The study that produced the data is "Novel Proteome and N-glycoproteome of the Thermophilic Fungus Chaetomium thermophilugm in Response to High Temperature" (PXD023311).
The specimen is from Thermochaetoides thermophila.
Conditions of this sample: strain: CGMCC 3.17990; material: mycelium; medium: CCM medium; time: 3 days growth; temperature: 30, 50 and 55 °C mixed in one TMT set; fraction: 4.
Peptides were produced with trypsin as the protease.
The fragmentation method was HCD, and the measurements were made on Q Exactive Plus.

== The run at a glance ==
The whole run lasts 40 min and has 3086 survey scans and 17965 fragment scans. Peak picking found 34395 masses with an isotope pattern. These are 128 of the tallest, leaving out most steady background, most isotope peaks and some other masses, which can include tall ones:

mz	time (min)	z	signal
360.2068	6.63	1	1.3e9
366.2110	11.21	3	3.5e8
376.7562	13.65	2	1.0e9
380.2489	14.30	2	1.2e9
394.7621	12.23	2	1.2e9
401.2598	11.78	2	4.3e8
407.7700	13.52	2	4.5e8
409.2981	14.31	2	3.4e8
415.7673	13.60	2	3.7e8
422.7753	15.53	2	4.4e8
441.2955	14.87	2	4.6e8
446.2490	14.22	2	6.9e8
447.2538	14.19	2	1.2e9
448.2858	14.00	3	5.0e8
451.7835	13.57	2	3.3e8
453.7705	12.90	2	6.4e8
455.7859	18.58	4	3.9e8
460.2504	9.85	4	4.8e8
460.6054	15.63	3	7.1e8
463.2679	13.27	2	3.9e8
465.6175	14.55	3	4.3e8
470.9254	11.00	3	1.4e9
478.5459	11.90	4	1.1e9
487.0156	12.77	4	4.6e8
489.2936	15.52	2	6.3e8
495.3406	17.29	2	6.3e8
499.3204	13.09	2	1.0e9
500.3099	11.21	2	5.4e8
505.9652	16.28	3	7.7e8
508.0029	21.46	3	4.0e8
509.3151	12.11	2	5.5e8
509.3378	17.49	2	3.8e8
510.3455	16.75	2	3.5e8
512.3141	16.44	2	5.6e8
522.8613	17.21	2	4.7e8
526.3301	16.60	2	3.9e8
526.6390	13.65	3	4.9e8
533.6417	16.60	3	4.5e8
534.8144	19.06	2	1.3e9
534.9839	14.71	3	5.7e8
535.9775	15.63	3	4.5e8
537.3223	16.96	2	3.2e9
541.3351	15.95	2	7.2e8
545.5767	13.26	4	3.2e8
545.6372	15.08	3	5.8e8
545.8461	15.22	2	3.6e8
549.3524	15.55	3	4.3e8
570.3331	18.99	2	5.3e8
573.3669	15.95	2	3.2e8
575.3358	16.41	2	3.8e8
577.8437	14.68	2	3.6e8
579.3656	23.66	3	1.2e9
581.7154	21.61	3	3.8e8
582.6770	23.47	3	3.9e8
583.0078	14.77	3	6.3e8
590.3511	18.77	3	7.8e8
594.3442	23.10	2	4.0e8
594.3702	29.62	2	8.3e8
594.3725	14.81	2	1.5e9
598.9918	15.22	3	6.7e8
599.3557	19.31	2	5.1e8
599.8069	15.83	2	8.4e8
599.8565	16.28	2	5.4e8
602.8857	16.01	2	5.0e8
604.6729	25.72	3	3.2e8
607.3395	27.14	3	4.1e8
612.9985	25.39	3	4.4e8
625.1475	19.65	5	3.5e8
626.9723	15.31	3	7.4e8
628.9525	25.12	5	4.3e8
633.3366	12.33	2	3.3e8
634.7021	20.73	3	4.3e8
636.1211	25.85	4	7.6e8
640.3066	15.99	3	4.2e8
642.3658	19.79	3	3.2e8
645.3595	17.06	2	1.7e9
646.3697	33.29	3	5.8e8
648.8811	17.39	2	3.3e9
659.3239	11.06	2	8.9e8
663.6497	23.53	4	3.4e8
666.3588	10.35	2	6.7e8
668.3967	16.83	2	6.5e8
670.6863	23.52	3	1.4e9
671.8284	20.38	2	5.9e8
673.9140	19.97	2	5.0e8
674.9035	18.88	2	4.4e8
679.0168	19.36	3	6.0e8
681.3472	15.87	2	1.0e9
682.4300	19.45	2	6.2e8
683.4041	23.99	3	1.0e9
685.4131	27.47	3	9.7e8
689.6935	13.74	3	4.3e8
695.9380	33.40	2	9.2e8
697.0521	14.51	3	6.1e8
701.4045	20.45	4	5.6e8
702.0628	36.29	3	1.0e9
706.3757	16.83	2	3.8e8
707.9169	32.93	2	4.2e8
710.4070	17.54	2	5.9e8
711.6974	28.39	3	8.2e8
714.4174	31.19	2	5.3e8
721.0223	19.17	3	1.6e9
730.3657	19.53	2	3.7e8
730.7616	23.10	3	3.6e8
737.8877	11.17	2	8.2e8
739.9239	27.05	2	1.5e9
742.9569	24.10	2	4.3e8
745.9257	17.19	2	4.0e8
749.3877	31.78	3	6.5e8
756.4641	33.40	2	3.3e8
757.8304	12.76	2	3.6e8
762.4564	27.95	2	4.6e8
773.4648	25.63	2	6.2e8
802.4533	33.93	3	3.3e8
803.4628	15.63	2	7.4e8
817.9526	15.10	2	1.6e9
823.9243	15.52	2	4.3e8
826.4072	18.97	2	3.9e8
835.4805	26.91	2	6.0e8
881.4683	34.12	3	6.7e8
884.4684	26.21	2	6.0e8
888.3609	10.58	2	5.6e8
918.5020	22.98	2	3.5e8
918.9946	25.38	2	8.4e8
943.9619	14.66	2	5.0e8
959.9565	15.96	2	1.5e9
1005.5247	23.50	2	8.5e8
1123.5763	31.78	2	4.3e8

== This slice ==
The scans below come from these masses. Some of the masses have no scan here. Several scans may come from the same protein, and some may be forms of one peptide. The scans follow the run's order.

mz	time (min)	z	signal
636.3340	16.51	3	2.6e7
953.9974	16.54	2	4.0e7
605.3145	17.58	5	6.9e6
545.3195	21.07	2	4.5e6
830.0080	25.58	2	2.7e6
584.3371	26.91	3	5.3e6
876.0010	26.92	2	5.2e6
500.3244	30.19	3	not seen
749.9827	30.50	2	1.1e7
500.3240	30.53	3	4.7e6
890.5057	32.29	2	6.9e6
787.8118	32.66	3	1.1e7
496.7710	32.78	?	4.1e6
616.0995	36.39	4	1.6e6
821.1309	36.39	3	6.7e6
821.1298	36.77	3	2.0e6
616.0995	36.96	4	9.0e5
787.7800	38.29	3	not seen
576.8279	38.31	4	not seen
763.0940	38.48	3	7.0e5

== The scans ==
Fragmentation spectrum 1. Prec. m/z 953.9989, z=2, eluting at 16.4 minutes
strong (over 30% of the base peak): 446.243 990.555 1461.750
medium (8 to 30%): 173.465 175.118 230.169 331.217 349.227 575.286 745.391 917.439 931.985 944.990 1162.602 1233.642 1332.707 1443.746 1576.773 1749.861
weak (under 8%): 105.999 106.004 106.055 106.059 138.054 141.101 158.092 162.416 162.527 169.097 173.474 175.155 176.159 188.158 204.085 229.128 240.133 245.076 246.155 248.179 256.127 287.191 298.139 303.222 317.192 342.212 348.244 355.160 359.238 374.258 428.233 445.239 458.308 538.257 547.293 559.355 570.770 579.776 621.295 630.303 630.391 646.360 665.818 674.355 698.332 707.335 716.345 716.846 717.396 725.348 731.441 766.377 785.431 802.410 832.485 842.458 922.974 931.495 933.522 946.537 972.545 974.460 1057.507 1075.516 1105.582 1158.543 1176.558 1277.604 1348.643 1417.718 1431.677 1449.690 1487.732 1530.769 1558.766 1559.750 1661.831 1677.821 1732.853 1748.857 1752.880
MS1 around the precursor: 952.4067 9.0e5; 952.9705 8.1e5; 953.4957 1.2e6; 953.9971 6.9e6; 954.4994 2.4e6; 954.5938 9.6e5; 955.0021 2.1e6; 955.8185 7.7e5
Possible peptides:
- (tmt)-TN(deam)EVAGDGTTTATVLAR (0.99)
Assignments: 175.118 (y1) | 246.155 (y2) | 359.238 (y3) | 458.308 (y4) | 559.355 (y5) | 630.391 (y6) | 731.441 (y7) | 832.485 (y8) | 990.555 (y10) | 1105.582 (y11) | 1162.602 (y12) | 1233.642 (y13) | 1332.707 (y14) | 1461.750 (y15) | 1576.773 (y16) | 331.217 (b1) | 446.243 (b2) | 575.286 (b3) | 674.355 (b4) | 745.391 (b5) | 802.410 (b6) | 917.439 (b7) | 974.460 (b8) | 1075.516 (b9) | 1176.558 (b10) | 1277.604 (b11) | 1348.643 (b12) | 1449.690 (b13) | 1661.831 (b15) | 158.092 (y1-NH3) | 229.128 (y2-NH3) | 342.212 (y3-NH3) | 972.545 (y10-H2O) | 1443.746 (y15-H2O) | 1558.766 (y16-H2O) | 1559.750 (y16-NH3) | 428.233 (b2-H2O) | 1057.507 (b9-H2O) | 1158.543 (b10-H2O) | 1431.677 (b13-H2O) | 303.222 (a1) | 547.293 (a3) | 646.360 (a4) | 717.396 (a5) | 944.990 (precursor-H2O++) | 245.076 (N(deam)E internal) | 230.169 (whole tag)

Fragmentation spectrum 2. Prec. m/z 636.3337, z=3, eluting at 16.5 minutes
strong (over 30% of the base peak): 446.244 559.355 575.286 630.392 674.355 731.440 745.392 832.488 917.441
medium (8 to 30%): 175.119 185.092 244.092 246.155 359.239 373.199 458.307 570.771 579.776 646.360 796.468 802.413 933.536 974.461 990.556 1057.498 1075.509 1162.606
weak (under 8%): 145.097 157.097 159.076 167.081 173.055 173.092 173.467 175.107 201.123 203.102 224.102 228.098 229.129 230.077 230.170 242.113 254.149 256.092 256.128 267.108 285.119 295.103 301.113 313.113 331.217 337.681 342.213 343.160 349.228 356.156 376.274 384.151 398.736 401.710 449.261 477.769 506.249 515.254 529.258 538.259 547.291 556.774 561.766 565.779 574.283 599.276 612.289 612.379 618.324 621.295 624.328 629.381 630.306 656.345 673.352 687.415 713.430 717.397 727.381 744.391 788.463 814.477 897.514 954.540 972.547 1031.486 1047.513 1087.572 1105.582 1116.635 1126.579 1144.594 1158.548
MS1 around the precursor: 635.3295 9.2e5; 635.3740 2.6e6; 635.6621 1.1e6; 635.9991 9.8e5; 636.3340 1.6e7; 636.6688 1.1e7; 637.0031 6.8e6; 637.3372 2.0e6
The same neutral mass as scan 1, in a different charge state and at about the same time. Recurring here: that scan's y4, y5, y6, y7, y8, y10, y11 and y12.
Possible peptides:
- (tmt)-TN(deam)EVAGDGTTTATVLAR (0.99)
Assignments: 175.119 (y1) | 246.155 (y2) | 359.239 (y3) | 458.307 (y4) | 559.355 (y5) | 630.392 (y6) | 731.440 (y7) | 832.488 (y8) | 933.536 (y9) | 990.556 (y10) | 1105.582 (y11) | 1162.606 (y12) | 331.217 (b1) | 446.244 (b2) | 575.286 (b3) | 674.355 (b4) | 745.392 (b5) | 802.413 (b6) | 917.441 (b7) | 974.461 (b8) | 1075.509 (b9) | 229.129 (y2-NH3) | 342.213 (y3-NH3) | 612.379 (y6-H2O) | 713.430 (y7-H2O) | 814.477 (y8-H2O) | 972.547 (y10-H2O) | 1087.572 (y11-H2O) | 1144.594 (y12-H2O) | 656.345 (b4-H2O) | 727.381 (b5-H2O) | 1057.498 (b9-H2O) | 1158.548 (b10-H2O) | 547.291 (a3) | 646.360 (a4) | 717.397 (a5) | 1047.513 (a9) | 145.097 (TA-CO internal) | 159.076 (GT internal) | 173.055 (GD internal) | 173.092 (TA internal) | 175.107 (TT-CO internal) | 185.092 (TT-H2O internal) | 201.123 (TV internal) | 203.102 (TT internal) | 230.077 (GDG internal) | 244.092 (AGD internal) | 301.113 (AGDG internal) | 343.160 (VAGD internal) | 230.170 (whole tag)

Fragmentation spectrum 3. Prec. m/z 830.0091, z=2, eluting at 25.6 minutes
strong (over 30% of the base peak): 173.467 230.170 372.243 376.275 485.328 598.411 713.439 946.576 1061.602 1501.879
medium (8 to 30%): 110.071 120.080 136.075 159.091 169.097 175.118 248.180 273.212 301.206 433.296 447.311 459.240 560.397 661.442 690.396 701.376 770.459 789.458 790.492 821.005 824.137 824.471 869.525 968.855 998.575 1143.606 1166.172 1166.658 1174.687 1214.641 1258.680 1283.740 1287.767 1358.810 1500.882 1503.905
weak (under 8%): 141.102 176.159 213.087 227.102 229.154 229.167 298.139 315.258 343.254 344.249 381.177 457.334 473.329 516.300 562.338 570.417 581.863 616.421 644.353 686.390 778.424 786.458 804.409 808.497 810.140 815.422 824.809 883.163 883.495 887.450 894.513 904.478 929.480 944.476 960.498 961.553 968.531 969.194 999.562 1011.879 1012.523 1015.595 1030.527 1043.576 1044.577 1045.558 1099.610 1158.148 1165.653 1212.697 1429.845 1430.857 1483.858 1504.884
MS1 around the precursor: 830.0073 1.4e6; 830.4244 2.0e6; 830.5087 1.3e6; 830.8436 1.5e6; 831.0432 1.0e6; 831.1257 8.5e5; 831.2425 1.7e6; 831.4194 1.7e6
Possible peptides:
- (tmt)-AALLN(deam)GVETLAK(tmt) (0.99)
Assignments: 376.275 (y1) | 447.311 (y2) | 560.397 (y3) | 661.442 (y4) | 790.492 (y5) | 946.576 (y7) | 1061.602 (y8) | 1174.687 (y9) | 1287.767 (y10) | 1358.810 (y11) | 301.206 (b1) | 372.243 (b2) | 485.328 (b3) | 598.411 (b4) | 713.439 (b5) | 770.459 (b6) | 869.525 (b7) | 998.575 (b8) | 1099.610 (b9) | 1212.697 (b10) | 1283.740 (b11) | 1044.577 (y8-NH3) | 273.212 (a1) | 344.249 (a2) | 457.334 (a3) | 570.417 (a4) | 821.005 (precursor-H2O++) | 230.170 (whole tag)

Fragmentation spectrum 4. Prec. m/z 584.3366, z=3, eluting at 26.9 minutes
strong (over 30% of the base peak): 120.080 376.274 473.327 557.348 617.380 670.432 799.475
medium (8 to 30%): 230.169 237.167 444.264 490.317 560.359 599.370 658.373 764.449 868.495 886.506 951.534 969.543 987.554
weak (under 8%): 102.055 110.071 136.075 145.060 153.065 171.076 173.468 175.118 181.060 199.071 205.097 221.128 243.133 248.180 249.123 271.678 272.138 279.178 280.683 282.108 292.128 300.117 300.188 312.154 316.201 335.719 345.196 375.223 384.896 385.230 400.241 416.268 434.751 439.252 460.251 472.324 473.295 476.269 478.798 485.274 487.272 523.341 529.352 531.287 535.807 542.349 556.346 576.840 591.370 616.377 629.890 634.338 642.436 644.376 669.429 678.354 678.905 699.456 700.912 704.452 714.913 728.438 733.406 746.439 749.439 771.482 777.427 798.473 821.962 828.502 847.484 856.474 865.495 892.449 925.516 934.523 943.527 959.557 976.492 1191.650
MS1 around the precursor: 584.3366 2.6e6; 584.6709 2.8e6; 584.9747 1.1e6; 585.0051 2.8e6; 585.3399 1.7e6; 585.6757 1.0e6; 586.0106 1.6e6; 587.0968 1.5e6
Possible peptides:
- (tmt)-N(deam)VLIESTFGSPK(tmt) (0.99)
Assignments: 376.274 (y1) | 473.327 (y2) | 237.167 (y2++) | 560.359 (y3) | 280.683 (y3++) | 617.380 (y4) | 764.449 (y5) | 865.495 (y6) | 345.196 (b1) | 444.264 (b2) | 557.348 (b3) | 670.432 (b4) | 799.475 (b5) | 886.506 (b6) | 987.554 (b7) | 1191.650 (b9) | 542.349 (y3-H2O) | 271.678 (y3-H2O++) | 599.370 (y4-H2O) | 300.188 (y4-H2O++) | 746.439 (y5-H2O) | 847.484 (y6-H2O) | 934.523 (y7-H2O) | 868.495 (b6-H2O) | 969.543 (b7-H2O) | 416.268 (a2) | 529.352 (a3) | 642.436 (a4) | 771.482 (a5) | 959.557 (a7) | 145.060 (GS internal) | 205.097 (FG internal) | 221.128 (TF-CO internal) | 243.133 (IE internal) | 249.123 (TF internal) | 292.128 (FGS internal) | 102.055 (immonium E) | 120.080 (immonium F) | 230.169 (whole tag)

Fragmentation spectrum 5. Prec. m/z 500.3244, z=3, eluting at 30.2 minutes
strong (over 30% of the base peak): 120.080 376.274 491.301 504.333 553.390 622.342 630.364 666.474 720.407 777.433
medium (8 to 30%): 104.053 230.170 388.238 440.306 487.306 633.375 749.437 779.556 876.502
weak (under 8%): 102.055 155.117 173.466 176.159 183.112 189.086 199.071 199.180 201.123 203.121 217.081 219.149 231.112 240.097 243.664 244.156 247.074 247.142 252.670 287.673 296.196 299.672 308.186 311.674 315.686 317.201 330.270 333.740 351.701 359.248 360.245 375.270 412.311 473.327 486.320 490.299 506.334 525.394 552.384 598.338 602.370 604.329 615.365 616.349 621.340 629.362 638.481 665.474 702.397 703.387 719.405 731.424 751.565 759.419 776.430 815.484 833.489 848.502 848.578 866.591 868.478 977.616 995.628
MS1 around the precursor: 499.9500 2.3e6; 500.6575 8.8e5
Possible peptides:
- (tmt)-PLILLSEQK(tmt) (0.99)
Assignments: 376.274 (y1) | 504.333 (y2) | 252.670 (y2++) | 633.375 (y3) | 720.407 (y4) | 833.489 (y5) | 440.306 (b2) | 553.390 (b3) | 666.474 (b4) | 779.556 (b5) | 866.591 (b6) | 995.628 (b7) | 359.248 (y1-NH3) | 486.320 (y2-H2O) | 487.306 (y2-NH3) | 244.156 (y2-NH3++) | 615.365 (y3-H2O) | 616.349 (y3-NH3) | 308.186 (y3-H2O++) | 702.397 (y4-H2O) | 703.387 (y4-NH3) | 351.701 (y4-H2O++) | 815.484 (y5-H2O) | 848.578 (b6-H2O) | 977.616 (b7-H2O) | 412.311 (a2) | 525.394 (a3) | 638.481 (a4) | 751.565 (a5) | 183.112 (LS-H2O internal) | 189.086 (SE-CO internal) | 199.071 (SE-H2O internal) | 201.123 (LS internal) | 217.081 (SE internal) | 102.055 (immonium E) | 230.170 (whole tag)

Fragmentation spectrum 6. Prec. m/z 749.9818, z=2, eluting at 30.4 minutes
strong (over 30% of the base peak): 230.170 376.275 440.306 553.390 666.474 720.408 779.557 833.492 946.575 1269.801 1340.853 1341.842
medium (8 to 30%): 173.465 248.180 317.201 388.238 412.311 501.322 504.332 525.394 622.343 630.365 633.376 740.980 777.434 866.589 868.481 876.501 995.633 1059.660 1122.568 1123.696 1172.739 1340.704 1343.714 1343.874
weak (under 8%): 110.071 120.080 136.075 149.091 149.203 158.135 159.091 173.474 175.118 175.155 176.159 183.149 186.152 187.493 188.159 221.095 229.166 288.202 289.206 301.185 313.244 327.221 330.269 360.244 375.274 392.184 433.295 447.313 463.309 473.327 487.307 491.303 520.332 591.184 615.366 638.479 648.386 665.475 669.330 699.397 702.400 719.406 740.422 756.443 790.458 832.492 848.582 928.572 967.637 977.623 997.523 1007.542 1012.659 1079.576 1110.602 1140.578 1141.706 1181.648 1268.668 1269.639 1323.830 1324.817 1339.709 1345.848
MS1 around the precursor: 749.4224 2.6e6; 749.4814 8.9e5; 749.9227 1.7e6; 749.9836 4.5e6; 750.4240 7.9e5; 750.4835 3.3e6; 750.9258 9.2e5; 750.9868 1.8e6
Same neutral mass as scan 5, in a different charge state and at about the same time. The peaks in common include scan 5's b5, b6, b7, y1, y2, y3, y4 and y5.
Possible peptides:
- (tmt)-PLILLSEQK(tmt) (0.99)
Assignments: 376.275 (y1) | 504.332 (y2) | 633.376 (y3) | 720.408 (y4) | 833.492 (y5) | 946.575 (y6) | 1059.660 (y7) | 1172.739 (y8) | 327.221 (b1) | 440.306 (b2) | 553.390 (b3) | 666.474 (b4) | 779.557 (b5) | 866.589 (b6) | 995.633 (b7) | 1123.696 (b8) | 487.307 (y2-NH3) | 615.366 (y3-H2O) | 702.400 (y4-H2O) | 928.572 (y6-H2O) | 848.582 (b6-H2O) | 977.623 (b7-H2O) | 412.311 (a2) | 525.394 (a3) | 638.479 (a4) | 967.637 (a7) | 740.980 (precursor-H2O++) | 230.170 (whole tag)

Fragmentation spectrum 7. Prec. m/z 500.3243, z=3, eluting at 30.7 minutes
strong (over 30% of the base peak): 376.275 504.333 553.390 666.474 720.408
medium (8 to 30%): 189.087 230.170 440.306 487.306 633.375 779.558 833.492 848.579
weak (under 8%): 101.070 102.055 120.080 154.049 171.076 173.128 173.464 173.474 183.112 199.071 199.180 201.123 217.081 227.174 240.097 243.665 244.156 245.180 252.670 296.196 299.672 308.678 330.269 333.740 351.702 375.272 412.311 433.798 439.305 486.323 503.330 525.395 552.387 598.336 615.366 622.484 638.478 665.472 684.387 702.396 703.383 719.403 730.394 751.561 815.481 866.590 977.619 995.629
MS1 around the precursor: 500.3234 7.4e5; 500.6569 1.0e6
The same precursor as scan 5. The peaks in common include scan 5's b6, b7, y1, y2, y2++, y3, y4 and y5.
Possible peptides:
- (tmt)-PLILLSEQK(tmt) (0.99)
Assignments: 376.275 (y1) | 504.333 (y2) | 252.670 (y2++) | 633.375 (y3) | 720.408 (y4) | 833.492 (y5) | 440.306 (b2) | 553.390 (b3) | 666.474 (b4) | 779.558 (b5) | 866.590 (b6) | 995.629 (b7) | 486.323 (y2-H2O) | 487.306 (y2-NH3) | 244.156 (y2-NH3++) | 615.366 (y3-H2O) | 308.678 (y3-NH3++) | 702.396 (y4-H2O) | 703.383 (y4-NH3) | 351.702 (y4-H2O++) | 815.481 (y5-H2O) | 848.579 (b6-H2O) | 977.619 (b7-H2O) | 412.311 (a2) | 525.395 (a3) | 638.478 (a4) | 751.561 (a5) | 173.128 (LS-CO internal) | 183.112 (LS-H2O internal) | 189.087 (SE-CO internal) | 199.071 (SE-H2O internal) | 199.180 (LI-CO internal) | 201.123 (LS internal) | 217.081 (SE internal) | 227.174 (LI internal) | 101.070 (immonium Q) | 102.055 (immonium E) | 230.170 (whole tag)

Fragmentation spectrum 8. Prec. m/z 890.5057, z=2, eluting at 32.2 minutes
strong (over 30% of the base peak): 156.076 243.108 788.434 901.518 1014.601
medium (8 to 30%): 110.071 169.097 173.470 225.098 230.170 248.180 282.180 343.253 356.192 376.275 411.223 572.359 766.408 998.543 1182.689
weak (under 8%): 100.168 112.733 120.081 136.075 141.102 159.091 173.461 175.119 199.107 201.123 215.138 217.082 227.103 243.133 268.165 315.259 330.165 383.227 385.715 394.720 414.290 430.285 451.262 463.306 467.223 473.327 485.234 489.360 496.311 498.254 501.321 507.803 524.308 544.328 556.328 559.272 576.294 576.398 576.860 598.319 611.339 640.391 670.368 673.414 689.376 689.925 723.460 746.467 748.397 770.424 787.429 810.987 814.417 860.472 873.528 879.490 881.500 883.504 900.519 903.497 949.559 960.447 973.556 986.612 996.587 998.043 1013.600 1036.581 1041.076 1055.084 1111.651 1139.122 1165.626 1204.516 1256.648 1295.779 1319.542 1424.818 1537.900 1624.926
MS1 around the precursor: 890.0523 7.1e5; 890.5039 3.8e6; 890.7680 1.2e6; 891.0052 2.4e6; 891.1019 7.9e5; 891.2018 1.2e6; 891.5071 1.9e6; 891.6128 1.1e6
Possible peptides:
- (tmt)-ISAATDIIPALEISH (0.99)
Assignments: 156.076 (y1) | 243.108 (y2) | 356.192 (y3) | 485.234 (y4) | 598.319 (y5) | 766.408 (y7) | 879.490 (y8) | 343.253 (b1) | 430.285 (b2) | 501.321 (b3) | 572.359 (b4) | 788.434 (b6) | 901.518 (b7) | 1014.601 (b8) | 1111.651 (b9) | 1182.689 (b10) | 1295.779 (b11) | 1424.818 (b12) | 1537.900 (b13) | 1624.926 (b14) | 225.098 (y2-H2O) | 467.223 (y4-H2O) | 748.397 (y7-H2O) | 770.424 (b6-H2O) | 883.504 (b7-H2O) | 996.587 (b8-H2O) | 315.259 (a1) | 473.327 (a3) | 873.528 (a7) | 986.612 (a8) | 881.500 (precursor-H2O++) | 141.102 (PA-CO internal) | 169.097 (PA internal) | 201.123 (IS internal) | 215.138 (LE-CO internal) | 217.082 (TD internal) | 243.133 (LE internal) | 282.180 (IPA internal) | 330.165 (TDI internal) | 411.223 (PALE internal) | 524.308 (PALEI internal) | 611.339 (PALEIS internal) | 110.071 (immonium H) | 230.170 (whole tag)

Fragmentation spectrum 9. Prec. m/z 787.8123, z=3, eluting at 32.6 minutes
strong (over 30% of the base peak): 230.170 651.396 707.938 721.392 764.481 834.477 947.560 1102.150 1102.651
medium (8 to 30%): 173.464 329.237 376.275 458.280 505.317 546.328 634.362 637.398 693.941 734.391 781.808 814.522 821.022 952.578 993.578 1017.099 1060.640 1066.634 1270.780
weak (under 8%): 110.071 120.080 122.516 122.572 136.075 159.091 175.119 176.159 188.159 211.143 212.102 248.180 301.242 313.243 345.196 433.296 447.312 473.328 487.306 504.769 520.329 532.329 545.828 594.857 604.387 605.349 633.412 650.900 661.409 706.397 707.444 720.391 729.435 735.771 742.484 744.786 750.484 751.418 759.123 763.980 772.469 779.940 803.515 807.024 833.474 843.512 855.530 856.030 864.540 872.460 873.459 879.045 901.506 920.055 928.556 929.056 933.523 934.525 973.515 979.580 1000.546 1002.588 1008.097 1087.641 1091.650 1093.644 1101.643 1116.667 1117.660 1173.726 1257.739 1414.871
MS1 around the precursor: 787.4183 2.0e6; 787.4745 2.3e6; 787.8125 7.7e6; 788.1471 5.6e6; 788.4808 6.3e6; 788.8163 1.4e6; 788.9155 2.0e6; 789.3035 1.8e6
Possible peptides:
- (tmt)-VEFEK(tmt)PLILLSEQ(deam)K(tmt) (0.99)
Assignments: 376.275 (y1) | 505.317 (y2) | 634.362 (y3) | 721.392 (y4) | 834.477 (y5) | 947.560 (y6) | 1060.640 (y7) | 1173.726 (y8) | 1270.780 (y9) | 814.522 (y10++) | 879.045 (y11++) | 952.578 (y12++) | 1017.099 (y13++) | 329.237 (b1) | 458.280 (b2) | 605.349 (b3) | 734.391 (b4) | 1091.650 (b5) | 546.328 (b5++) | 594.857 (b6++) | 651.396 (b7++) | 1414.871 (b8) | 707.938 (b8++) | 764.481 (b9++) | 821.022 (b10++) | 864.540 (b11++) | 929.056 (b12++) | 993.578 (b13++) | 487.306 (y2-H2O) | 1008.097 (y13-H2O++) | 855.530 (b11-H2O++) | 856.030 (b11-NH3++) | 920.055 (b12-H2O++) | 301.242 (a1) | 706.397 (a4) | 781.808 (precursor-H2O+++) | 211.143 (PL internal) | 120.080 (immonium F) | 230.170 (whole tag)

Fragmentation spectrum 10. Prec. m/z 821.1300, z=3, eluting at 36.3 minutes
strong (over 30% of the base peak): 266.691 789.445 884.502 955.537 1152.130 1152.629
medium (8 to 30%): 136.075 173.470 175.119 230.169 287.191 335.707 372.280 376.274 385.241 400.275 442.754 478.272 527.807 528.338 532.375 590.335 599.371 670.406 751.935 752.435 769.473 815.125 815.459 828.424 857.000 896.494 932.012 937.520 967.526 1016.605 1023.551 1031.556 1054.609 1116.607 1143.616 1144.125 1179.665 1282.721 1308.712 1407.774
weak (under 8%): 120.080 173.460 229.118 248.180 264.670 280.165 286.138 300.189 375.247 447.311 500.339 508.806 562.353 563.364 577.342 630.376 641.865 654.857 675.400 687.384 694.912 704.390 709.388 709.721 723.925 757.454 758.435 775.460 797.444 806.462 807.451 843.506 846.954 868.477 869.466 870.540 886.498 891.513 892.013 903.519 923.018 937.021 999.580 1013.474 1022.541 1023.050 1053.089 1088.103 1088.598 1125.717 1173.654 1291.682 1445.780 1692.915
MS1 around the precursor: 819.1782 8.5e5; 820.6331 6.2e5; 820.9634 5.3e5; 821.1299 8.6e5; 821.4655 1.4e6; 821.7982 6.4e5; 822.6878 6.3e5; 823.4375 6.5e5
Possible peptides:
- (tmt)-GIQAAVDAVVEYLQQN(deam)K(tmt)R (0.99)
Assignments: 175.119 (y1) | 532.375 (y2) | 266.691 (y2++) | 775.460 (y4) | 903.519 (y5) | 1016.605 (y6) | 508.806 (y6++) | 1179.665 (y7) | 590.335 (y7++) | 1308.712 (y8) | 654.857 (y8++) | 1407.774 (y9) | 704.390 (y9++) | 789.445 (y11++) | 1692.915 (y12) | 846.954 (y12++) | 896.494 (y13++) | 932.012 (y14++) | 967.526 (y15++) | 1031.556 (y16++) | 1088.103 (y17++) | 287.191 (b1) | 400.275 (b2) | 528.338 (b3) | 599.371 (b4) | 670.406 (b5) | 769.473 (b6) | 884.502 (b7) | 955.537 (b8) | 1054.609 (b9) | 1282.721 (b11) | 1445.780 (b12) | 1144.125 (b17++) | 630.376 (y3-NH3) | 757.454 (y4-H2O) | 758.435 (y4-NH3) | 886.498 (y5-NH3) | 999.580 (y6-NH3) | 1291.682 (y8-NH3) | 1022.541 (y16-H2O++) | 1023.050 (y16-NH3++) | 937.520 (b8-H2O) | 372.280 (a2) | 500.339 (a3) | 815.125 (precursor-H2O+++) | 815.459 (precursor-NH3+++) | 229.118 (VE internal) | 286.138 (AVD internal) | 136.075 (immonium Y) | 230.169 (whole tag) | 1023.551 (y16-NH3++ M+1) | 1088.598 (y17++ M+1)

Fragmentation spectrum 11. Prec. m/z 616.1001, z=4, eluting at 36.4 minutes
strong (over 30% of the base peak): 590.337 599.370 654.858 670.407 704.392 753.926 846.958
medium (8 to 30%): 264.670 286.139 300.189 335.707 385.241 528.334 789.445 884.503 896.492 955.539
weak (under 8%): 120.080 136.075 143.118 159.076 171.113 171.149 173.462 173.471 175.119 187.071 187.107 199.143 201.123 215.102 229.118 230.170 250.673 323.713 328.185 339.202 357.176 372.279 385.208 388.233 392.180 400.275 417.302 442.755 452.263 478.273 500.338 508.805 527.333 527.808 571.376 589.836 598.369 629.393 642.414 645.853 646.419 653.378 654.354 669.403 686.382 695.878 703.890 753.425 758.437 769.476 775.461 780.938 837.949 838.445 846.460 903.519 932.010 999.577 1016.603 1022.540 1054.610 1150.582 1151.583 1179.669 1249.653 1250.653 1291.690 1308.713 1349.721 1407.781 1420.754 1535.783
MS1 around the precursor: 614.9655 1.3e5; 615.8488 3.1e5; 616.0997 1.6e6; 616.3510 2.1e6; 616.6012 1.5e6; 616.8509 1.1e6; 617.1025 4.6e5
Same neutral mass as scan 10, at another charge and at about the same time. A modification may sit on another residue here, which would move the fragments between the two sites. Shared peaks include that scan's y8, y8++, y9, y9++, y11++, y12++, y13++ and y14++.
Possible peptides:
- (tmt)-GIQAAVDAVVEYLQQ(deam)NK(tmt)R (0.99)
Assignments: 175.119 (y1) | 646.419 (y3) | 323.713 (y3++) | 775.461 (y4) | 388.233 (y4++) | 903.519 (y5) | 452.263 (y5++) | 1016.603 (y6) | 508.805 (y6++) | 1179.669 (y7) | 590.337 (y7++) | 1308.713 (y8) | 654.858 (y8++) | 1407.781 (y9) | 704.392 (y9++) | 753.926 (y10++) | 789.445 (y11++) | 846.958 (y12++) | 896.492 (y13++) | 932.010 (y14++) | 400.275 (b2) | 528.334 (b3) | 599.370 (b4) | 670.407 (b5) | 769.476 (b6) | 884.503 (b7) | 955.539 (b8) | 1054.610 (b9) | 629.393 (y3-NH3) | 758.437 (y4-NH3) | 999.577 (y6-NH3) | 1291.690 (y8-NH3) | 645.853 (y8-H2O++) | 695.878 (y9-NH3++) | 780.938 (y11-NH3++) | 837.949 (y12-H2O++) | 838.445 (y12-NH3++) | 653.378 (b5-NH3) | 372.279 (a2) | 500.338 (a3) | 571.376 (a4) | 642.414 (a5) | 143.118 (AV-CO internal) | 159.076 (DA-CO internal) | 171.113 (AV internal) | 171.149 (VV-CO internal) | 187.071 (DA internal) | 187.107 (VD-CO internal) | 199.143 (VV internal) | 201.123 (VE-CO internal) | 215.102 (VD internal) | 229.118 (VE internal) | 286.139 (AVD internal) | 328.185 (VVE internal) | 357.176 (AAVD internal) | 385.208 (VDAV internal) | 392.180 (VEY internal) | 136.075 (immonium Y) | 230.170 (whole tag)

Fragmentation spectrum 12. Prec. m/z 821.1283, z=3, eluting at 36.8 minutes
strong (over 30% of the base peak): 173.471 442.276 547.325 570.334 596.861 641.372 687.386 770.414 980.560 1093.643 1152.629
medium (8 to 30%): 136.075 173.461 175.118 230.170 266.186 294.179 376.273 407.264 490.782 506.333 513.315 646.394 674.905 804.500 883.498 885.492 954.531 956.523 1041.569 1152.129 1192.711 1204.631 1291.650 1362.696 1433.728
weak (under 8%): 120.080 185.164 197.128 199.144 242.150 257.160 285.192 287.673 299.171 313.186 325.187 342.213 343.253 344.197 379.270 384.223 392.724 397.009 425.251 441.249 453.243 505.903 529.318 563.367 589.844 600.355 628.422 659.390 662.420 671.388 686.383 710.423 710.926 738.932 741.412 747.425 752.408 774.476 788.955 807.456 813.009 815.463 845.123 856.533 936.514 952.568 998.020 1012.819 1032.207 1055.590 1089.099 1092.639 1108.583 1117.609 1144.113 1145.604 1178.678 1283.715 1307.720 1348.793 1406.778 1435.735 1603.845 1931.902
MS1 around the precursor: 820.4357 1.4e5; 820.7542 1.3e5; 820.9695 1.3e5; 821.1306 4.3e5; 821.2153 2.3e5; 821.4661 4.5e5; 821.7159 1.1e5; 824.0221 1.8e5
Possible peptides:
- (tmt)-GIQ(deam)AAVDAVVEYLQQNK(tmt)R (0.75)
Assignments: 175.118 (y1) | 774.476 (y4) | 1178.678 (y7) | 589.844 (y7++) | 1307.720 (y8) | 1406.778 (y9) | 788.955 (y11++) | 529.318 (b3) | 600.355 (b4) | 671.388 (b5) | 885.492 (b7) | 956.523 (b8) | 1055.590 (b9) | 1283.715 (b11) | 815.463 (precursor-NH3+++) | 136.075 (immonium Y) | 230.170 (whole tag)

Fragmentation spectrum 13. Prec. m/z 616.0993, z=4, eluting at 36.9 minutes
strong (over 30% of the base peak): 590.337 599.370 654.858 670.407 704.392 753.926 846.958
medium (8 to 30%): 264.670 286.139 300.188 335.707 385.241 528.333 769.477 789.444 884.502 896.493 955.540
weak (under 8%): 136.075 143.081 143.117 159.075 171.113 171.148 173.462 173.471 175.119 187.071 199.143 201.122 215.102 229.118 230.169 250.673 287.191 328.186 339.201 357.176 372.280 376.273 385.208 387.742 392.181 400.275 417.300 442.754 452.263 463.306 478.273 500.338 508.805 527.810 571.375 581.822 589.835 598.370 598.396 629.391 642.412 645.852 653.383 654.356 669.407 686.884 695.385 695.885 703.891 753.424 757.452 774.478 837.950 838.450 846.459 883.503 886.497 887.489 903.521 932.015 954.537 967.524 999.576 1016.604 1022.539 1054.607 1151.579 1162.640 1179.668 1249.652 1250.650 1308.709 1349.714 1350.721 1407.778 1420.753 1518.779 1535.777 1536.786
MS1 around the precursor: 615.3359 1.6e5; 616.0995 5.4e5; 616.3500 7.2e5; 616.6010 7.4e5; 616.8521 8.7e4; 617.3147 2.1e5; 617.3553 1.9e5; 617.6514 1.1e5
Same neutral mass as scan 10, at another charge. A modification may sit on another residue here, which would move the fragments between the two sites. The peaks in common include that scan's y8++, y9, y9++, y11++, y12++, y13++, y14++ and y15++.
Possible peptides:
- (tmt)-GIQAAVDAVVEYLQ(deam)QNK(tmt)R (0.99)
Assignments: 175.119 (y1) | 774.478 (y4) | 387.742 (y4++) | 903.521 (y5) | 452.263 (y5++) | 1016.604 (y6) | 508.805 (y6++) | 1179.668 (y7) | 590.337 (y7++) | 1308.709 (y8) | 654.858 (y8++) | 1407.778 (y9) | 704.392 (y9++) | 753.926 (y10++) | 789.444 (y11++) | 846.958 (y12++) | 896.493 (y13++) | 932.015 (y14++) | 967.524 (y15++) | 287.191 (b1) | 400.275 (b2) | 528.333 (b3) | 599.370 (b4) | 670.407 (b5) | 769.477 (b6) | 884.502 (b7) | 955.540 (b8) | 1054.607 (b9) | 629.391 (y3-NH3) | 757.452 (y4-NH3) | 886.497 (y5-NH3) | 999.576 (y6-NH3) | 1162.640 (y7-NH3) | 581.822 (y7-NH3++) | 645.852 (y8-H2O++) | 695.385 (y9-H2O++) | 695.885 (y9-NH3++) | 837.950 (y12-H2O++) | 838.450 (y12-NH3++) | 887.489 (y13-H2O++) | 653.383 (b5-NH3) | 372.280 (a2) | 500.338 (a3) | 571.375 (a4) | 642.412 (a5) | 143.081 (AA internal) | 143.117 (AV-CO internal) | 159.075 (DA-CO internal) | 171.113 (AV internal) | 171.148 (VV-CO internal) | 187.071 (DA internal) | 199.143 (VV internal) | 201.122 (VE-CO internal) | 215.102 (VD internal) | 229.118 (VE internal) | 286.139 (AVD internal) | 328.186 (VVE internal) | 357.176 (AAVD internal) | 385.208 (VDAV internal) | 392.181 (VEY internal) | 136.075 (immonium Y) | 230.169 (whole tag)

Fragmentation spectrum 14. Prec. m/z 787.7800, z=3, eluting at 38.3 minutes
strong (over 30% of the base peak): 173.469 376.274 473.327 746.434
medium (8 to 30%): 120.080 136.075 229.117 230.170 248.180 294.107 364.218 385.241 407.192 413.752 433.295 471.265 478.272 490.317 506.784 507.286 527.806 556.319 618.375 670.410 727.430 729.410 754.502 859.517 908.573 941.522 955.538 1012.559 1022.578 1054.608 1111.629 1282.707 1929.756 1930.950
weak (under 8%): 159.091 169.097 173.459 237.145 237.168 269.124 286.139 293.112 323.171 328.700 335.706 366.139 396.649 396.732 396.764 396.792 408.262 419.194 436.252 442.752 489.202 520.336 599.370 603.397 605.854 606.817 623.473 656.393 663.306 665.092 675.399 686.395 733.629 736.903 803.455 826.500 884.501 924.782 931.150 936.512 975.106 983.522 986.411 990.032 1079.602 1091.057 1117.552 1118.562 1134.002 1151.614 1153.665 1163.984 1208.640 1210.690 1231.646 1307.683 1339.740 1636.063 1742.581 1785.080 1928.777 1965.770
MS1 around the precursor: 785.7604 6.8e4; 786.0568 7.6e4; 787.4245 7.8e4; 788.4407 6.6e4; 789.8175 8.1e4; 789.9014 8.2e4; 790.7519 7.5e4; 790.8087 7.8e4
Possible peptides: unknown

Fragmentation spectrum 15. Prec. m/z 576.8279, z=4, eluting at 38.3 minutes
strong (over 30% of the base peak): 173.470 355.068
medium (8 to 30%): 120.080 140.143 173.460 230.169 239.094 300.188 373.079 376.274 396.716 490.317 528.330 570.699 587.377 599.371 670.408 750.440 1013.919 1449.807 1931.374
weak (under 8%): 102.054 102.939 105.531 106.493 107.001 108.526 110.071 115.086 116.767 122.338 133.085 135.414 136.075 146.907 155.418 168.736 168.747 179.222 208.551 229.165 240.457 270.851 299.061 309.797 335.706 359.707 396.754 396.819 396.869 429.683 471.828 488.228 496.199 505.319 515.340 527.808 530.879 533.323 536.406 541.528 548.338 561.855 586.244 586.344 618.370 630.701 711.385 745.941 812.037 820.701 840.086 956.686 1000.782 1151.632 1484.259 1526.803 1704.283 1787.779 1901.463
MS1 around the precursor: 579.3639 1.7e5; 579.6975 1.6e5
Against scan 13, this peptide measures about 157.09 Da lighter. The peaks in common include that scan's b3, b4 and b5. Shifted by that mass: that scan's y8 to 1151.632 (y7 here).
Possible peptides:
- (tmt)-GIQAAVDAVVEYLQQNK(tmt) (0.90)
Assignments: 376.274 (y1) | 490.317 (y2) | 618.370 (y3) | 1151.632 (y7) | 528.330 (b3) | 599.371 (b4) | 670.408 (b5) | 102.054 (immonium E) | 136.075 (immonium Y) | 230.169 (whole tag)

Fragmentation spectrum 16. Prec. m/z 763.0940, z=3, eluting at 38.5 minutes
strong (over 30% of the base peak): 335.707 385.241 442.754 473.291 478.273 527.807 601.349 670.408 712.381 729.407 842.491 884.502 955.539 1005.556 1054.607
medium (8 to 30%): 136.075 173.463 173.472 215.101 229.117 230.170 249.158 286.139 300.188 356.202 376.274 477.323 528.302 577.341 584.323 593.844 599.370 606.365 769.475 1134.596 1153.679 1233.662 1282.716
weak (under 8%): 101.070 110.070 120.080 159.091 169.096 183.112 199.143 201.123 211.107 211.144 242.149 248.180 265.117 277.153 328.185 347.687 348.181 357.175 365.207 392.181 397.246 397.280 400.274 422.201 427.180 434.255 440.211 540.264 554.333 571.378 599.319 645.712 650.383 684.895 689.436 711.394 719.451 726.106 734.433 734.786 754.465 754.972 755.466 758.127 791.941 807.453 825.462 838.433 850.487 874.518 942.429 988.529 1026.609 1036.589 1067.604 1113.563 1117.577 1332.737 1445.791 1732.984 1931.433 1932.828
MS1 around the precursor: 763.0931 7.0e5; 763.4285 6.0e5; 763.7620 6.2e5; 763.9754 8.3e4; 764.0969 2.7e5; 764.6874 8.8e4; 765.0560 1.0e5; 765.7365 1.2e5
Relative to scan 15, this peptide measures about 17.02 Da lighter. Recurring here: scan 15's b4, b5 and y1. Moved by the same mass: that scan's y2 to 473.291, y3 to 601.349, y7 to 1134.596.
Possible peptides:
- (tmt)-GIQAAVDAVVEYLQQN(-nh3)K(tmt) (0.75)
Assignments: 376.274 (y1) | 473.291 (y2) | 601.349 (y3) | 729.407 (y4) | 365.207 (y4++) | 842.491 (y5) | 1005.556 (y6) | 1134.596 (y7) | 1233.662 (y8) | 1332.737 (y9) | 400.274 (b2) | 599.370 (b4) | 670.408 (b5) | 769.475 (b6) | 884.502 (b7) | 955.539 (b8) | 1054.607 (b9) | 1153.679 (b10) | 1282.716 (b11) | 1445.791 (b12) | 584.323 (y3-NH3) | 711.394 (y4-H2O) | 712.381 (y4-NH3) | 825.462 (y5-NH3) | 988.529 (y6-NH3) | 1117.577 (y7-NH3) | 1036.589 (b9-H2O) | 571.378 (a4) | 1026.609 (a9) | 199.143 (VV internal) | 201.123 (VE-CO internal) | 211.107 (VE-H2O internal) | 215.101 (VD internal) | 229.117 (VE internal) | 242.149 (IQ internal) | 249.158 (YL-CO internal) | 277.153 (YL internal) | 286.139 (AVD internal) | 328.185 (VVE internal) | 357.175 (AAVD internal) | 392.181 (VEY internal) | 101.070 (immonium Q) | 136.075 (immonium Y) | 230.170 (whole tag)

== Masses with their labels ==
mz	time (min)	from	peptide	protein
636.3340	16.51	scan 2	(tmt)-TN(deam)EVAGDGTTTATVLAR	Mitochondrial heat shock protein 60-like protein (G0RYB3)
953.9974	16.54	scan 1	(tmt)-TN(deam)EVAGDGTTTATVLAR	Mitochondrial heat shock protein 60-like protein (G0RYB3)
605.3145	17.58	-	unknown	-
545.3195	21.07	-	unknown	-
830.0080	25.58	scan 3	(tmt)-AALLN(deam)GVETLAK(tmt)	Mitochondrial heat shock protein 60-like protein (G0RYB3)
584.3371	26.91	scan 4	(tmt)-N(deam)VLIESTFGSPK(tmt)	Mitochondrial heat shock protein 60-like protein (G0RYB3)
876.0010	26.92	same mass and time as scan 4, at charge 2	(tmt)-N(deam)VLIESTFGSPK(tmt)	Mitochondrial heat shock protein 60-like protein (G0RYB3)
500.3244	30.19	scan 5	(tmt)-PLILLSEQK(tmt)	Mitochondrial heat shock protein 60-like protein (G0RYB3)
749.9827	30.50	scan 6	(tmt)-PLILLSEQK(tmt)	Mitochondrial heat shock protein 60-like protein (G0RYB3)
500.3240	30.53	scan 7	(tmt)-PLILLSEQK(tmt)	Mitochondrial heat shock protein 60-like protein (G0RYB3)
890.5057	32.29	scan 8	(tmt)-ISAATDIIPALEISH	Mitochondrial heat shock protein 60-like protein (G0RYB3)
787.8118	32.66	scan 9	(tmt)-VEFEK(tmt)PLILLSEQ(deam)K(tmt)	Mitochondrial heat shock protein 60-like protein (G0RYB3)
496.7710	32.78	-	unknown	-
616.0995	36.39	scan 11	(tmt)-GIQAAVDAVVEYLQQ(deam)NK(tmt)R	Mitochondrial heat shock protein 60-like protein (G0RYB3)
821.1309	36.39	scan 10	(tmt)-GIQAAVDAVVEYLQQN(deam)K(tmt)R	Mitochondrial heat shock protein 60-like protein (G0RYB3)
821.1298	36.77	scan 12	(tmt)-GIQ(deam)AAVDAVVEYLQQNK(tmt)R (uncertain)	Mitochondrial heat shock protein 60-like protein (G0RYB3), if the peptide is right
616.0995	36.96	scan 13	(tmt)-GIQAAVDAVVEYLQ(deam)QNK(tmt)R	Mitochondrial heat shock protein 60-like protein (G0RYB3)
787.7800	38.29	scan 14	unknown	-
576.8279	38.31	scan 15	(tmt)-GIQAAVDAVVEYLQQNK(tmt)	Mitochondrial heat shock protein 60-like protein (G0RYB3)
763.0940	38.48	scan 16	(tmt)-GIQAAVDAVVEYLQQN(-nh3)K(tmt) (uncertain)	Mitochondrial heat shock protein 60-like protein (G0RYB3), if the peptide is right

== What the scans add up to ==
- Scans 1, 2, 3, 4, 5, 6, 7, 8, 9, 10, 11, 13 and 15: 8 peptides of Mitochondrial heat shock protein 60-like protein (CTHT_0006080, G0RYB3, Chaetomium thermophilum). These scans cover residues 40-51, 63-74, 107-123, 145-162 and 239-267 of its 575 residues. Scans 12 and 16 may belong here too.